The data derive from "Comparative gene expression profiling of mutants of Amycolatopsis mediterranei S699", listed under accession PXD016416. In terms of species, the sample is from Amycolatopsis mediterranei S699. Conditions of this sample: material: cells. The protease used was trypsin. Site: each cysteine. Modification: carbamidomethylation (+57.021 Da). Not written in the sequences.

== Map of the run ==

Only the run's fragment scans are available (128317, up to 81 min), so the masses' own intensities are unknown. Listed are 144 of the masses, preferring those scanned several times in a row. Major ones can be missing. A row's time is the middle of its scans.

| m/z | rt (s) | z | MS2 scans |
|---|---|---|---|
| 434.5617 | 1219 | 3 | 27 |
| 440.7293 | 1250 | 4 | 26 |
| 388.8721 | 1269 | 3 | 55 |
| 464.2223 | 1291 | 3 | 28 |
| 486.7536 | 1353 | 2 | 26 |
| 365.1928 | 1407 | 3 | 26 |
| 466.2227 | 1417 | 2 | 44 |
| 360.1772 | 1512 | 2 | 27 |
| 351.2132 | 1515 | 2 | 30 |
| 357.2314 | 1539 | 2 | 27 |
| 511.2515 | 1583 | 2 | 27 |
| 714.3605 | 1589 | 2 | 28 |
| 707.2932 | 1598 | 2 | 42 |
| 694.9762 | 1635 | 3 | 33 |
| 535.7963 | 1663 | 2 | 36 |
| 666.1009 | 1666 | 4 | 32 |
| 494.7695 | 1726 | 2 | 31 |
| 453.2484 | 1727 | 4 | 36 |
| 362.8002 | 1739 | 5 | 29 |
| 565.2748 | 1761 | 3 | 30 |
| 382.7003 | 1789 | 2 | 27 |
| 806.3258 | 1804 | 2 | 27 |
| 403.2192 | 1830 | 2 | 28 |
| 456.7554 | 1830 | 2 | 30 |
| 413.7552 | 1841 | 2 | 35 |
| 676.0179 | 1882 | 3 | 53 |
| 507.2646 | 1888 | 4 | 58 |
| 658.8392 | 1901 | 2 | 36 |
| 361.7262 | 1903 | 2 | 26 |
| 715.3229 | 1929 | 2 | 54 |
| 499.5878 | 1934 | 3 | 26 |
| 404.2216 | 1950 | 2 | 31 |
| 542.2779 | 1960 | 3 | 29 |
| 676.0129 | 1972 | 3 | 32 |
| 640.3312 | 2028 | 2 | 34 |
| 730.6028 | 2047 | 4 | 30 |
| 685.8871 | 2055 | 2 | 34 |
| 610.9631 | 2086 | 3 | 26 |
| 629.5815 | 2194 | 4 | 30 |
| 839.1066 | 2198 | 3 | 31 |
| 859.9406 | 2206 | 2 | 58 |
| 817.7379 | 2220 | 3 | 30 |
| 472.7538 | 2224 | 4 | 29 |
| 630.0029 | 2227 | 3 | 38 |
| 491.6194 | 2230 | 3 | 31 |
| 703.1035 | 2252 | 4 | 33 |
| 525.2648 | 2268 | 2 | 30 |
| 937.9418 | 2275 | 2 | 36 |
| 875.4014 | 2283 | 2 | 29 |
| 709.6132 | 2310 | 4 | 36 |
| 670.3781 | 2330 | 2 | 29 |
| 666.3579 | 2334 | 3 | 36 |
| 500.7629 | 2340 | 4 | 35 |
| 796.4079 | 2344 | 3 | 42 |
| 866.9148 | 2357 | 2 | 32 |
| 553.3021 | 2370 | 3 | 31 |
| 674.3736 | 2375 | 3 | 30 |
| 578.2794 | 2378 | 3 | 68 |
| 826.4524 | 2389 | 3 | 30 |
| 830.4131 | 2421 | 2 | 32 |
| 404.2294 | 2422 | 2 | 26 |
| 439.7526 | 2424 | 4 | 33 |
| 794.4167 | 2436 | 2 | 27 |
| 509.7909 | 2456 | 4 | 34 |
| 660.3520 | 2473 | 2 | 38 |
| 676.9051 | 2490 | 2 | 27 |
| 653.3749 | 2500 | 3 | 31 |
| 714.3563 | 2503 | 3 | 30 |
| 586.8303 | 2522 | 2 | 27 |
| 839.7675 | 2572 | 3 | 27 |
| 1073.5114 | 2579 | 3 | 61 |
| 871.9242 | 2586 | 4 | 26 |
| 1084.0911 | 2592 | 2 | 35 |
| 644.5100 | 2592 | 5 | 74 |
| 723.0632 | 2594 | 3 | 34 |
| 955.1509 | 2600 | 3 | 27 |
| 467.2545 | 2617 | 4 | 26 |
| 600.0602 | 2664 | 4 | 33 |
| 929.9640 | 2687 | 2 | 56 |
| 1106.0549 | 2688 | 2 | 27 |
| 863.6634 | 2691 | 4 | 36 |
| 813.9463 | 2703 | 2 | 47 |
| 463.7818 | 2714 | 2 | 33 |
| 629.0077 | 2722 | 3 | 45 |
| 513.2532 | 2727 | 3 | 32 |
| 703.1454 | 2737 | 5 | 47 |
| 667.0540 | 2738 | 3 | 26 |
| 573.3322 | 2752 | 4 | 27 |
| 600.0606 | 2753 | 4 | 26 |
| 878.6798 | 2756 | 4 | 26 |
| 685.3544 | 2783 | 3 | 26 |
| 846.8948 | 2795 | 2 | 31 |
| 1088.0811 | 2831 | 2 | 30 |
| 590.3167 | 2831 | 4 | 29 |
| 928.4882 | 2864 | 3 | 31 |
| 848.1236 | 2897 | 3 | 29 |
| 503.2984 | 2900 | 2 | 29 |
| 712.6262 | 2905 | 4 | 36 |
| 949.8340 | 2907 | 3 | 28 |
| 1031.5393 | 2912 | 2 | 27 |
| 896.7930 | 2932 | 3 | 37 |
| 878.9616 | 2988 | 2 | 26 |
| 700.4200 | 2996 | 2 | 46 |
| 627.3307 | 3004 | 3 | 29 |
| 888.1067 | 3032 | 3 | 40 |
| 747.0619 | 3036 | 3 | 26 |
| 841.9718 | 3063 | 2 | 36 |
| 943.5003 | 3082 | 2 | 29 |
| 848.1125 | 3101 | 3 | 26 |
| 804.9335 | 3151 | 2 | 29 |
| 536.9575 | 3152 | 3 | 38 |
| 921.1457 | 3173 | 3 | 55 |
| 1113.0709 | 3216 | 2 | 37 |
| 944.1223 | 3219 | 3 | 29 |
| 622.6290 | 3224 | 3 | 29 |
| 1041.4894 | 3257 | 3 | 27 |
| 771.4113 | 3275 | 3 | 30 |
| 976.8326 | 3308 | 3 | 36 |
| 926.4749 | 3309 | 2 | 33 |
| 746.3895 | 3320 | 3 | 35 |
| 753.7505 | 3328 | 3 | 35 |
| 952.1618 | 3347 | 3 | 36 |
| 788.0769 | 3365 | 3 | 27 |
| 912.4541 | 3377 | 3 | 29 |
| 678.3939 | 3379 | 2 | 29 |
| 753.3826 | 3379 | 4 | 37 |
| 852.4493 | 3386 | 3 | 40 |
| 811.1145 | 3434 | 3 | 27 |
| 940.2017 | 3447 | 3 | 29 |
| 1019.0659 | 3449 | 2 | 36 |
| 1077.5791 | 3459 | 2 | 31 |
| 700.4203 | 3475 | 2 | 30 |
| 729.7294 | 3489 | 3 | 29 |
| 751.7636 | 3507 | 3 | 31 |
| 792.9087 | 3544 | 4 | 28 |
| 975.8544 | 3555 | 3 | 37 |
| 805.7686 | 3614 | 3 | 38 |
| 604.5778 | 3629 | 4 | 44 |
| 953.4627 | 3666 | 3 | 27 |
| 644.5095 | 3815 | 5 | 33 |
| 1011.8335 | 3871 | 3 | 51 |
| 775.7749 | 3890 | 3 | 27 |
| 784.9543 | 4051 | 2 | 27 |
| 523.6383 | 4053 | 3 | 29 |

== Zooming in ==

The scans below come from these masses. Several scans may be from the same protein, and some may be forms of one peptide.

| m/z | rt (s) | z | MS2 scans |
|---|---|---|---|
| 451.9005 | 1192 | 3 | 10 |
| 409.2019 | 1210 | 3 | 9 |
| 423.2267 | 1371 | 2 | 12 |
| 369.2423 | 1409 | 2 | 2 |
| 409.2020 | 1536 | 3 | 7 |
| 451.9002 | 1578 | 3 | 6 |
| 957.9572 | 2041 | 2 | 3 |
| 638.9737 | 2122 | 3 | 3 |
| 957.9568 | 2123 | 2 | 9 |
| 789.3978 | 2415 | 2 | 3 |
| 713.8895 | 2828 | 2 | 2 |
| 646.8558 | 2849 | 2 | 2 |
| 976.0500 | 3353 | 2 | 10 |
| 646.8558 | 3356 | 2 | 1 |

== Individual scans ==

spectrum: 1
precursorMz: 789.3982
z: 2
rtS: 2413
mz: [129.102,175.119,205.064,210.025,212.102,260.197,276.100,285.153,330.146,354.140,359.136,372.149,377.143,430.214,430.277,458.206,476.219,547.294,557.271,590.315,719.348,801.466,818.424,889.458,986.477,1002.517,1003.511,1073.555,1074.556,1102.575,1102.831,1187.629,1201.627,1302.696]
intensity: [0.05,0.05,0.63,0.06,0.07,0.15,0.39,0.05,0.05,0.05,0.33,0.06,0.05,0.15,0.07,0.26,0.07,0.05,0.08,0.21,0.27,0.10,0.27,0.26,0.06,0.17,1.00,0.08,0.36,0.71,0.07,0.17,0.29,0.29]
First choice: M[Oxidation]GATVVNAVEGASDLK
Confidence in the match: very high, 99%
Also possible: nothing close
Annotation: 129.102 = y1-18; 205.064 = b2; 212.102 = b3-64; 260.197 = y2; 276.100 = b3; 285.153 = int(VNA); 359.136 = b4-18; 377.143 = b4; 458.206 = b5-18; 476.219 = b5; 557.271 = b6-18; 590.315 = y6; 719.348 = y7; 818.424 = y8; 889.458 = y9; 986.477 = y10-17; 1003.511 = y10; 1102.575 = y11; 1201.627 = y12; 1302.696 = y13

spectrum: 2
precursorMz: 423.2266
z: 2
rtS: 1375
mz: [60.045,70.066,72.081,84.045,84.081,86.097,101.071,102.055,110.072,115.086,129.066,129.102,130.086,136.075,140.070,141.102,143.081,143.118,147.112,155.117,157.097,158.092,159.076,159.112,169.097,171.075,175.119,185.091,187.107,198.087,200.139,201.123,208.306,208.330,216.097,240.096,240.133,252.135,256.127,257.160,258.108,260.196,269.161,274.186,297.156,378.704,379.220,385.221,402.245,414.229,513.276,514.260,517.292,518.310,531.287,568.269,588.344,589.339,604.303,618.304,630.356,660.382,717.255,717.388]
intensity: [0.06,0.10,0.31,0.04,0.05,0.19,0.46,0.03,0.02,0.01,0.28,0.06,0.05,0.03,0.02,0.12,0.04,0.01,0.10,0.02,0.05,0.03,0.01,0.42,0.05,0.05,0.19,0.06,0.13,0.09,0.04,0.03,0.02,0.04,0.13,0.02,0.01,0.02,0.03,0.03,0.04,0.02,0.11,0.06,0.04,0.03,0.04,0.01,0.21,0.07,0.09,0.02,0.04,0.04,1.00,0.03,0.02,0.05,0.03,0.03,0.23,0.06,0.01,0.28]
First choice: GASVEQVR
Confidence in the match: very high, 99%
Also possible: nothing close
Annotation: 60.045 = S immonium; 72.081 = V immonium; 84.045 = E-18 immonium; 101.071 = a2; 102.055 = E immonium; 129.066 = b2; 158.092 = y1-17; 159.076 = int(AS); 159.112 = int(SV-28); 169.097 = int(SV-18); 175.119 = y1; 187.107 = int(SV); 198.087 = b3-18; 216.097 = b3; 240.096 = int(EQ-18); 257.160 = y2-17; 258.108 = int(EQ); 274.186 = y2; 297.156 = b4-18; 385.221 = y3-17; 402.245 = y3; 513.276 = y4-18; 514.260 = y4-17; 531.287 = y4; 630.356 = y5; 717.388 = y6

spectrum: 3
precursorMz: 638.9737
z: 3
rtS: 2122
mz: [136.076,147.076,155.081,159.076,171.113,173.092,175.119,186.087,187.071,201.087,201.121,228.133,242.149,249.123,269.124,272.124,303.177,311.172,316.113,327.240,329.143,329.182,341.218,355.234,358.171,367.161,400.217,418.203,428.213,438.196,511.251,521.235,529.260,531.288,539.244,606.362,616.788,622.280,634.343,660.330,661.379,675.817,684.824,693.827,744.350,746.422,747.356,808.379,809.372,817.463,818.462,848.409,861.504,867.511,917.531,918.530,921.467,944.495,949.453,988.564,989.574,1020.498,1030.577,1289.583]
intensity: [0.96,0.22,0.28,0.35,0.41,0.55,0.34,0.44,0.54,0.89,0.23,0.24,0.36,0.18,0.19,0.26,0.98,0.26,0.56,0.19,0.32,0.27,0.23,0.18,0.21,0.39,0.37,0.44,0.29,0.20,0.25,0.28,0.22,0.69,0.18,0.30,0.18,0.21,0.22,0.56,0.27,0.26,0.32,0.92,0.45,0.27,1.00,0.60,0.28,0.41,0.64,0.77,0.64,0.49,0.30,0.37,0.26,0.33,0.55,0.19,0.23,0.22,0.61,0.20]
First choice: AEAGVTPGPDATTSELDGAR
Confidence in the match: very high, 99%
Also possible: nothing close
Annotation: 155.081 = int(PG); 159.076 = int(DA-28); 173.092 = a2; 175.119 = y1; 187.071 = int(DA); 201.087 = b2; 201.121 = int(VT); 228.133 = int(AGV); 272.124 = b3; 303.177 = y3; 329.143 = b4; 329.182 = int(AGVT); 367.161 = int(PGPD); 400.217 = a5; 418.203 = y4; 428.213 = b5; 438.196 = int(PGPDA); 511.251 = b6-18; 529.260 = b6; 531.288 = y5; 539.244 = int(PGPDAT); 616.788 = y12^2+; 660.330 = y6; 684.824 = y14-18^2+; 693.827 = y14^2+; 744.350 = y15^2+; 747.356 = y7; 848.409 = y8; 949.453 = y9; 1020.498 = y10; 1289.583 = y13
Likely also present: IGALISTGADTTR [z=2] - 171.113 = b2; 242.149 = b3; 355.234 = b4; 808.379 = y8; 921.467 = y9

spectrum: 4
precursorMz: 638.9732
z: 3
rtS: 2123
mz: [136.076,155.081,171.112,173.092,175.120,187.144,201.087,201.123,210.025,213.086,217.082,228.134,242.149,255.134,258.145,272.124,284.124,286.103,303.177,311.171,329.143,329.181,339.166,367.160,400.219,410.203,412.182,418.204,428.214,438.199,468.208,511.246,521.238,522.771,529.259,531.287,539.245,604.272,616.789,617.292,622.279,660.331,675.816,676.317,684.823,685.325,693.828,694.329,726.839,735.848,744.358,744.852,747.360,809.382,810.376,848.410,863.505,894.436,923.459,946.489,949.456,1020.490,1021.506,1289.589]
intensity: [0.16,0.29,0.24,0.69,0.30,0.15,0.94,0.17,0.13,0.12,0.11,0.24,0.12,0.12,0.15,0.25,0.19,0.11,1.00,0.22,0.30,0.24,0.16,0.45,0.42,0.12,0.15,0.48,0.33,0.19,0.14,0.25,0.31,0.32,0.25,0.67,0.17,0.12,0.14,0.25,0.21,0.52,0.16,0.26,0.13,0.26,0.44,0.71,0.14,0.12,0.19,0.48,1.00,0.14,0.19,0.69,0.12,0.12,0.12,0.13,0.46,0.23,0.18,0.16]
Same precursor as scan 3 and at about the same time. The peaks in common include that scan's y7, y8, y9, y10, y12^2+, y13, y14^2+ and y15^2+.
First choice: AEAGVTPGPDATTSELDGAR
Confidence in the match: very high, 99%
Also possible: nothing close
Annotation: 155.081 = int(PG); 173.092 = a2; 175.120 = y1; 201.087 = b2; 201.123 = int(VT); 213.086 = int(PD); 217.082 = int(SE); 228.134 = int(AGV); 258.145 = int(GVT); 272.124 = b3; 284.124 = int(PDA); 303.177 = y3; 329.143 = b4; 329.181 = int(AGVT); 367.160 = int(PGPD); 400.219 = a5; 410.203 = b5-18; 418.204 = y4; 428.214 = b5; 438.199 = int(PGPDA); 511.246 = b6-18; 529.259 = b6; 531.287 = y5; 539.245 = int(PGPDAT); 616.789 = y12^2+; 660.331 = y6; 684.823 = y14-18^2+; 693.828 = y14^2+; 694.329 = y14^2+ isotope; 744.358 = y15^2+; 747.360 = y7; 848.410 = y8; 949.456 = y9; 1020.490 = y10; 1289.589 = y13

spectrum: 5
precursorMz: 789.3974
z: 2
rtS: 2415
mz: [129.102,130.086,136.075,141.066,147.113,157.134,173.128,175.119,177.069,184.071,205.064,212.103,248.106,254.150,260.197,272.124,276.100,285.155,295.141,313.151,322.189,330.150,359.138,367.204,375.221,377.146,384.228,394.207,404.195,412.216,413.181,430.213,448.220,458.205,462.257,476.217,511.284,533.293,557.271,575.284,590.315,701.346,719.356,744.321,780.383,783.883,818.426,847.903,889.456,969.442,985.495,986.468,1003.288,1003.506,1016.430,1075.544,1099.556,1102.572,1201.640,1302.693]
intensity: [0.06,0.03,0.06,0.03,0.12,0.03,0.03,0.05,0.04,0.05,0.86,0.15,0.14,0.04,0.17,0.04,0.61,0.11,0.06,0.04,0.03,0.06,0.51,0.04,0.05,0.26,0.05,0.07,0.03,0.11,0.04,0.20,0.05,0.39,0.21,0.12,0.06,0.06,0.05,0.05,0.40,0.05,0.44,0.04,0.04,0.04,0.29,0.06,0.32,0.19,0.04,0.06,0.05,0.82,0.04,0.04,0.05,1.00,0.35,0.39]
The same precursor as scan 1 and at about the same time. Shared peaks include that scan's y6, y7, y8, y9, y10, y11, y12 and y13.
First choice: M[Oxidation]GATVVNAVEGASDLK
Confidence in the match: very high, 99%
Also possible: nothing close
Annotation: 129.102 = y1-18; 130.086 = y1-17; 141.066 = b2-64; 147.113 = y1; 177.069 = a2; 205.064 = b2; 212.103 = b3-64; 248.106 = a3; 260.197 = y2; 276.100 = b3; 285.155 = int(VNA); 313.151 = b4-64; 359.138 = b4-18; 375.221 = y3; 377.146 = b4; 412.216 = b5-64; 448.220 = a5; 458.205 = b5-18; 462.257 = y4; 476.217 = b5; 511.284 = b6-64; 533.293 = y5; 557.271 = b6-18; 575.284 = b6; 590.315 = y6; 701.346 = y7-18; 719.356 = y7; 780.383 = parent-18^2+; 818.426 = y8; 889.456 = y9; 985.495 = y10-18; 986.468 = y10-17; 1003.506 = y10; 1102.572 = y11; 1201.640 = y12; 1302.693 = y13

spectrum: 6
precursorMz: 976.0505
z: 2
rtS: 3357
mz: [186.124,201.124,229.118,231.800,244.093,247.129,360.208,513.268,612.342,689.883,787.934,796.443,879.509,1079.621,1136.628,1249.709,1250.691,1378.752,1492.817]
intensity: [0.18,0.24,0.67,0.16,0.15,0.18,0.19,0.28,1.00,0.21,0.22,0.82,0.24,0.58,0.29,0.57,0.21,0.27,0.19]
First choice: EVLNRPGLTVGLENVLDL
Confidence in the match: very high, 99%
Also possible: nothing close
Annotation: 201.124 = a2; 229.118 = b2; 244.093 = int(EN); 247.129 = y2; 360.208 = y3; 612.342 = b5; 689.883 = b13^2+; 787.934 = b15-17^2+; 796.443 = b15^2+; 879.509 = b8; 1079.621 = b10; 1136.628 = b11; 1249.709 = b12; 1378.752 = b13; 1492.817 = b14

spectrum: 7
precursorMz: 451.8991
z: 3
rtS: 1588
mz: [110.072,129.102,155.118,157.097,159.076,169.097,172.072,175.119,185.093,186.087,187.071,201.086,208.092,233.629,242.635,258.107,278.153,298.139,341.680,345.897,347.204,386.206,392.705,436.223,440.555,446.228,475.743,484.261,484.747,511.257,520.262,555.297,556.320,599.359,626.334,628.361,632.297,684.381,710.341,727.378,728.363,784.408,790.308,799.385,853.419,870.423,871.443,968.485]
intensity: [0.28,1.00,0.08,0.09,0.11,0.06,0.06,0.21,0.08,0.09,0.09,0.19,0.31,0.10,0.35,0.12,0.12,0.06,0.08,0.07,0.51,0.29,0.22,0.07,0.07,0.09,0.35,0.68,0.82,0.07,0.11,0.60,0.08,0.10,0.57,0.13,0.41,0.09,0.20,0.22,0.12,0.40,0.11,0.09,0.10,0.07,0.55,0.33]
First choice: KADAPSGTAAHTAR
Confidence in the match: very high, 99%
Also possible: nothing close
Annotation: 110.072 = H immonium; 159.076 = int(GT); 169.097 = int(AP); 175.119 = y1; 185.093 = b4-17^2+; 187.071 = int(AD); 233.629 = y4-18^2+; 242.635 = y4^2+; 258.107 = int(ADA); 278.153 = y5^2+; 298.139 = b3-17; 347.204 = y3; 386.206 = b4; 392.705 = y8^2+; 436.223 = y9^2+; 446.228 = parent-17^3+; 475.743 = y10-18^2+; 484.261 = y4; 484.747 = y10^2+; 511.257 = y11-18^2+; 520.262 = y11^2+; 555.297 = y5; 626.334 = y6; 710.341 = b8-18; 727.378 = y7; 728.363 = b8; 784.408 = y8; 799.385 = b9; 853.419 = b10-17; 870.423 = b10; 871.443 = y9; 968.485 = y10

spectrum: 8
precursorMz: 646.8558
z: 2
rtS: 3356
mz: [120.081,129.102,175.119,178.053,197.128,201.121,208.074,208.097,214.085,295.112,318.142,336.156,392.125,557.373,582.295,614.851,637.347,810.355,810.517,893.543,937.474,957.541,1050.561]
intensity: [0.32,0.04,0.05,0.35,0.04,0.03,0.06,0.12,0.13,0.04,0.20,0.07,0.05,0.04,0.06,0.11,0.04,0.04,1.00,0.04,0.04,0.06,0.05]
First choice: TSFM[Oxidation]PGVLLGVR
Confidence in the match: high, 90%
Also possible: nothing close
Annotation: 120.081 = F immonium; 175.119 = y1; 295.112 = int(FM[Oxidation]); 318.142 = b3-18; 336.156 = b3; 557.373 = y5; 614.851 = parent-64^2+; 810.517 = y8; 957.541 = y9

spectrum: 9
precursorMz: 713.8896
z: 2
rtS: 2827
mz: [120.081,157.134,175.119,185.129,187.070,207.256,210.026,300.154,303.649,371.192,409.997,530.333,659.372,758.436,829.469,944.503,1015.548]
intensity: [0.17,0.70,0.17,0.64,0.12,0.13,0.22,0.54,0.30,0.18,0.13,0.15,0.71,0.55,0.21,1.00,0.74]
First choice: none found

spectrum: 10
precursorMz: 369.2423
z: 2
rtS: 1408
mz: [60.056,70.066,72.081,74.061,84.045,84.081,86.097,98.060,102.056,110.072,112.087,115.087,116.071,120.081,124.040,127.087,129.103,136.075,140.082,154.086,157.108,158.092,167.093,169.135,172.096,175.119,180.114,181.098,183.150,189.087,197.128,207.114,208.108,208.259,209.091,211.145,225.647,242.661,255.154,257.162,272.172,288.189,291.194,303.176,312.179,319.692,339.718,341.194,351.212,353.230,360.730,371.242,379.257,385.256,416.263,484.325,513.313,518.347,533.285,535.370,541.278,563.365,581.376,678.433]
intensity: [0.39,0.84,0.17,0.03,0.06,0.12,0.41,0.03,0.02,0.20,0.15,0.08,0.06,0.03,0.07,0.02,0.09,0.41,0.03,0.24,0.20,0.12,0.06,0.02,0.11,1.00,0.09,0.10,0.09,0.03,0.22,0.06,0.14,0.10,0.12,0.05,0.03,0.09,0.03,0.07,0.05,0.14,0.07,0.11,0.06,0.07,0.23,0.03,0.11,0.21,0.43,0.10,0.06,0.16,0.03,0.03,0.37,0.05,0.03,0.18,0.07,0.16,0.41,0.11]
First choice: unknown

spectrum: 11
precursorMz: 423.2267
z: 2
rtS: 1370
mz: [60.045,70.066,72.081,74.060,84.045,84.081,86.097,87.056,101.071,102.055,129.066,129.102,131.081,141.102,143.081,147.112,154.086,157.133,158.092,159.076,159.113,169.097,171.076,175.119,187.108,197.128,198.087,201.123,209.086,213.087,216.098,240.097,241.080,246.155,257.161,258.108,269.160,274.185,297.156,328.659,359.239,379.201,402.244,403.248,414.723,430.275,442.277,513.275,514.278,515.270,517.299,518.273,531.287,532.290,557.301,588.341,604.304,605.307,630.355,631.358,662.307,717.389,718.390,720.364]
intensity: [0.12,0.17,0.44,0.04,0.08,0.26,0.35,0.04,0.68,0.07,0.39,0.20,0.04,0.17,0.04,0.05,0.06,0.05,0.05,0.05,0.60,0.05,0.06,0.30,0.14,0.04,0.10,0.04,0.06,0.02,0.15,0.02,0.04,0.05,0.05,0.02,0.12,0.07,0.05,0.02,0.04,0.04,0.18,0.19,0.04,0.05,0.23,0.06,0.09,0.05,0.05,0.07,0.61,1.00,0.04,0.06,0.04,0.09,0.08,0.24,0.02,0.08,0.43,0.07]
Same precursor as scan 2 and at about the same time. The peaks in common include scan 2's b2, b3, y1, y2, y3, y4, y5 and y6.
First choice: GASVEQVR
Confidence in the match: very high, 99%
Also possible: nothing close
Annotation: 60.045 = S immonium; 72.081 = V immonium; 84.045 = E-18 immonium; 101.071 = a2; 102.055 = E immonium; 129.066 = b2; 158.092 = y1-17; 175.119 = y1; 198.087 = b3-18; 216.098 = b3; 257.161 = y2-17; 274.185 = y2; 297.156 = b4-18; 402.244 = y3; 513.275 = y4-18; 531.287 = y4; 630.355 = y5; 717.389 = y6

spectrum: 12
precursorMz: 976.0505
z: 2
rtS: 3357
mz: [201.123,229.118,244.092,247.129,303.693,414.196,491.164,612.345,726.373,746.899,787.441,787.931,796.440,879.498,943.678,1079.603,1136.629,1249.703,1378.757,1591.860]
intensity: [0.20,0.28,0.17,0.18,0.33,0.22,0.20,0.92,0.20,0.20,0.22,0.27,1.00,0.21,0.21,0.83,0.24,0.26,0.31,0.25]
The same precursor as scan 6 and at about the same time. The peaks in common include that scan's b5, b8, b10, b11, b12, b13, b15^2+ and y2.
First choice: EVLNRPGLTVGLENVLDL
Confidence in the match: very high, 99%
Also possible: nothing close
Annotation: 201.123 = a2; 229.118 = b2; 244.092 = int(EN); 247.129 = y2; 414.196 = int(GLEN); 612.345 = b5; 746.899 = b14^2+; 787.441 = b15-18^2+; 787.931 = b15-17^2+; 796.440 = b15^2+; 879.498 = b8; 1079.603 = b10; 1136.629 = b11; 1249.703 = b12; 1378.757 = b13; 1591.860 = b15

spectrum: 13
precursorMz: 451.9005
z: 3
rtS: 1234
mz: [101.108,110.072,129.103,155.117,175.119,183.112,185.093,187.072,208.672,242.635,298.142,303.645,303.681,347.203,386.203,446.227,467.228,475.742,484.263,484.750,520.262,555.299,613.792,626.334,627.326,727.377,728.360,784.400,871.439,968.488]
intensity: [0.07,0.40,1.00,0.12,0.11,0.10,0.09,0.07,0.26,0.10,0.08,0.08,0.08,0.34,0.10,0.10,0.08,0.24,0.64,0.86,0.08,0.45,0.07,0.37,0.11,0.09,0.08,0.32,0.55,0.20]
Same precursor as scan 7, but 6 min earlier. Recurring here: that scan's y5, y6, y7, y8, y9, y10, y10^2+ and y11^2+.
First choice: KADAPSGTAAHTAR
Confidence in the match: very high, 99%
Also possible: nothing close
Annotation: 101.108 = a1; 110.072 = H immonium; 175.119 = y1; 183.112 = b2-17; 185.093 = b4-17^2+; 187.072 = int(AD); 242.635 = y4^2+; 298.142 = b3-17; 347.203 = y3; 386.203 = b4; 446.227 = parent-17^3+; 467.228 = y4-17; 475.742 = y10-18^2+; 484.263 = y4; 484.750 = y10^2+; 520.262 = y11^2+; 555.299 = y5; 626.334 = y6; 727.377 = y7; 728.360 = b8; 784.400 = y8; 871.439 = y9; 968.488 = y10

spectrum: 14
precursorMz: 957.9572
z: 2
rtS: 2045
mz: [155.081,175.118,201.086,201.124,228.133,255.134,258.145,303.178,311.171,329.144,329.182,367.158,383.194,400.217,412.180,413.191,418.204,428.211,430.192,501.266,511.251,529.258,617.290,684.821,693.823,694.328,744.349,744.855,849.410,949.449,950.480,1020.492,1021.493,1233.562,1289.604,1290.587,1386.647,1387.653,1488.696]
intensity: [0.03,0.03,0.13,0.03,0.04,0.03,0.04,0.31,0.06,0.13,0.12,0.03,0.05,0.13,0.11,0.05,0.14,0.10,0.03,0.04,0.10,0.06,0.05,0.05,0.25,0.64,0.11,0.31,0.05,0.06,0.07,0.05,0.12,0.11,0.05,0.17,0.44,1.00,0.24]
Same neutral mass as scan 3, at another charge. Recurring here: scan 3's y1, y3, y4, y9, y10, y13, y14^2+ and y15^2+.
First choice: AEAGVTPGPDATTSELDGAR
Confidence in the match: very high, 99%
Also possible: nothing close
Annotation: 175.118 = y1; 201.086 = b2; 228.133 = int(AGV); 258.145 = int(GVT); 303.178 = y3; 329.144 = b4; 329.182 = int(AGVT); 367.158 = int(PGPD); 400.217 = a5; 418.204 = y4; 428.211 = b5; 501.266 = a6; 511.251 = b6-18; 529.258 = b6; 684.821 = y14-18^2+; 693.823 = y14^2+; 744.349 = y15^2+; 849.410 = y18-17^2+; 949.449 = y9; 1020.492 = y10; 1289.604 = y13; 1386.647 = y14

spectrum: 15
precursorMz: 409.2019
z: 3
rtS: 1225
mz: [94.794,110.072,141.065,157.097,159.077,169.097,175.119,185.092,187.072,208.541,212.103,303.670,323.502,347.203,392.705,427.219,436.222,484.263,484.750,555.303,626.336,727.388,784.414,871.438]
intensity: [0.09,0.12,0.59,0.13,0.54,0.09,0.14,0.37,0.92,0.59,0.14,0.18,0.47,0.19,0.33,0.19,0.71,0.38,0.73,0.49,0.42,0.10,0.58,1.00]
Against scan 7, this peptide measures about 128.09 Da lighter. The peaks in common include that scan's y5, y6, y7, y8, y8^2+, y9, y9^2+ and y10^2+.
First choice: ADAPSGTAAHTAR
Confidence in the match: very high, 99%
Also possible: nothing close
Annotation: 110.072 = H immonium; 157.097 = int(PS-28); 159.077 = a2; 169.097 = int(AP); 175.119 = y1; 185.092 = int(PS); 187.072 = b2; 323.502 = y10^3+; 347.203 = y3; 392.705 = y8^2+; 427.219 = y9-18^2+; 436.222 = y9^2+; 484.263 = y4; 484.750 = y10^2+; 555.303 = y5; 626.336 = y6; 727.388 = y7; 784.414 = y8; 871.438 = y9

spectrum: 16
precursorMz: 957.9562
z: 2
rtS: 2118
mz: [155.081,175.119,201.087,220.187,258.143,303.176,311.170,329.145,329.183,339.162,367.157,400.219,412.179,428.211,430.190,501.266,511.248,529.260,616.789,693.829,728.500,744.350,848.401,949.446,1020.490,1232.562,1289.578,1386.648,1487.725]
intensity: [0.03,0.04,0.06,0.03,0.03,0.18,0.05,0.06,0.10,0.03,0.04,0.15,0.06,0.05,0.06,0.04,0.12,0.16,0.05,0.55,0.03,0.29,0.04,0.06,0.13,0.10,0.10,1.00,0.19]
Same neutral mass as scan 4, at another charge and at about the same time. Shared peaks include that scan's y3, y8, y9, y10, y12^2+, y13, y14^2+ and y15^2+.
First choice: AEAGVTPGPDATTSELDGAR
Confidence in the match: very high, 99%
Also possible: nothing close
Annotation: 155.081 = int(PG); 175.119 = y1; 201.087 = b2; 258.143 = int(GVT); 303.176 = y3; 329.145 = b4; 329.183 = int(AGVT); 367.157 = int(PGPD); 400.219 = a5; 428.211 = b5; 501.266 = a6; 511.248 = b6-18; 529.260 = b6; 616.789 = y12^2+; 693.829 = y14^2+; 744.350 = y15^2+; 848.401 = y8; 949.446 = y9; 1020.490 = y10; 1232.562 = y12; 1289.578 = y13; 1386.648 = y14

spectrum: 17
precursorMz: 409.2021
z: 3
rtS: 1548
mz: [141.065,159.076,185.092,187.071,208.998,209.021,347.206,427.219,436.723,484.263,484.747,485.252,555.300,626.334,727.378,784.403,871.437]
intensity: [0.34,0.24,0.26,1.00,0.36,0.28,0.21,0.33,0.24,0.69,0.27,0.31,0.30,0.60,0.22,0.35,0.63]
The same precursor as scan 15, but 5 min later. The peaks in common include scan 15's y3, y4, y5, y6, y7, y8, y9 and y10^2+.
First choice: ADAPSGTAAHTAR
Confidence in the match: very high, 99%
Also possible: nothing close
Annotation: 159.076 = a2; 185.092 = int(PS); 187.071 = b2; 347.206 = y3; 427.219 = y9-18^2+; 484.263 = y4; 484.747 = y10^2+; 485.252 = y10^2+ isotope; 555.300 = y5; 626.334 = y6; 727.378 = y7; 784.403 = y8; 871.437 = y9

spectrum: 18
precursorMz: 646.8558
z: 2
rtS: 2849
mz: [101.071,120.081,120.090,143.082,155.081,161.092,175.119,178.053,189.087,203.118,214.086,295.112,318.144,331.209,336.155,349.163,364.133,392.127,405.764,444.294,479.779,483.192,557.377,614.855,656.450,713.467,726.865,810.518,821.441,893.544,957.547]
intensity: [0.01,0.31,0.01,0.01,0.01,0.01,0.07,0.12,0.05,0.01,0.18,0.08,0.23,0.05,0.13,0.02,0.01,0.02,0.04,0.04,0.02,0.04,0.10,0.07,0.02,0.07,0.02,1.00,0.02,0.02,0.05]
The same precursor as scan 8, but 8 min earlier. The peaks in common include that scan's b3, y1, y5, y8 and y9.
First choice: TSFM[Oxidation]PGVLLGVR
Confidence in the match: very high, 99%
Also possible: nothing close
Annotation: 120.081 = F immonium; 155.081 = int(PG); 161.092 = a2; 175.119 = y1; 189.087 = b2; 295.112 = int(FM[Oxidation]); 318.144 = b3-18; 331.209 = y3; 336.155 = b3; 405.764 = y8^2+; 444.294 = y4; 483.192 = b4; 557.377 = y5; 614.855 = parent-64^2+; 656.450 = y6; 713.467 = y7; 810.518 = y8; 957.547 = y9

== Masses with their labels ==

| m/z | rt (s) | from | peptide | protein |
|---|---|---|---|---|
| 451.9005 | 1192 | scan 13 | KADAPSGTAAHTAR | dapB |
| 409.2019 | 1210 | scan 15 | ADAPSGTAAHTAR | dapB |
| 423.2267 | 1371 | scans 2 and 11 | GASVEQVR | dapB |
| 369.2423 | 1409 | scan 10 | unassigned | - |
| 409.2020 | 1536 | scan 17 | ADAPSGTAAHTAR | dapB |
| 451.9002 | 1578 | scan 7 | KADAPSGTAAHTAR | dapB |
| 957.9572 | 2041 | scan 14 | AEAGVTPGPDATTSELDGAR | dapB |
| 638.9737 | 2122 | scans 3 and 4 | AEAGVTPGPDATTSELDGAR | dapB |
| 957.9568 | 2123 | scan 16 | AEAGVTPGPDATTSELDGAR | dapB |
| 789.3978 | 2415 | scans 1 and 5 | M[Oxidation]GATVVNAVEGASDLK | dapB |
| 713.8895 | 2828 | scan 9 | unassigned | - |
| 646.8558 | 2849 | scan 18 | TSFM[Oxidation]PGVLLGVR | dapB |
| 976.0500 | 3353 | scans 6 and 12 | EVLNRPGLTVGLENVLDL | dapB |
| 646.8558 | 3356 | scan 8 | TSFM[Oxidation]PGVLLGVR | dapB |

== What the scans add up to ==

- Scans 1, 2, 3, 4, 5, 6, 7, 8, 11, 12, 13, 14, 15, 16, 17 and 18: 7 peptides of 4-hydroxy-tetrahydrodipicolinate reductase (dapB, A0A9R0UBM0). These scans cover residues 14-29, 136-149, 156-183 and 217-246 of its 246 residues.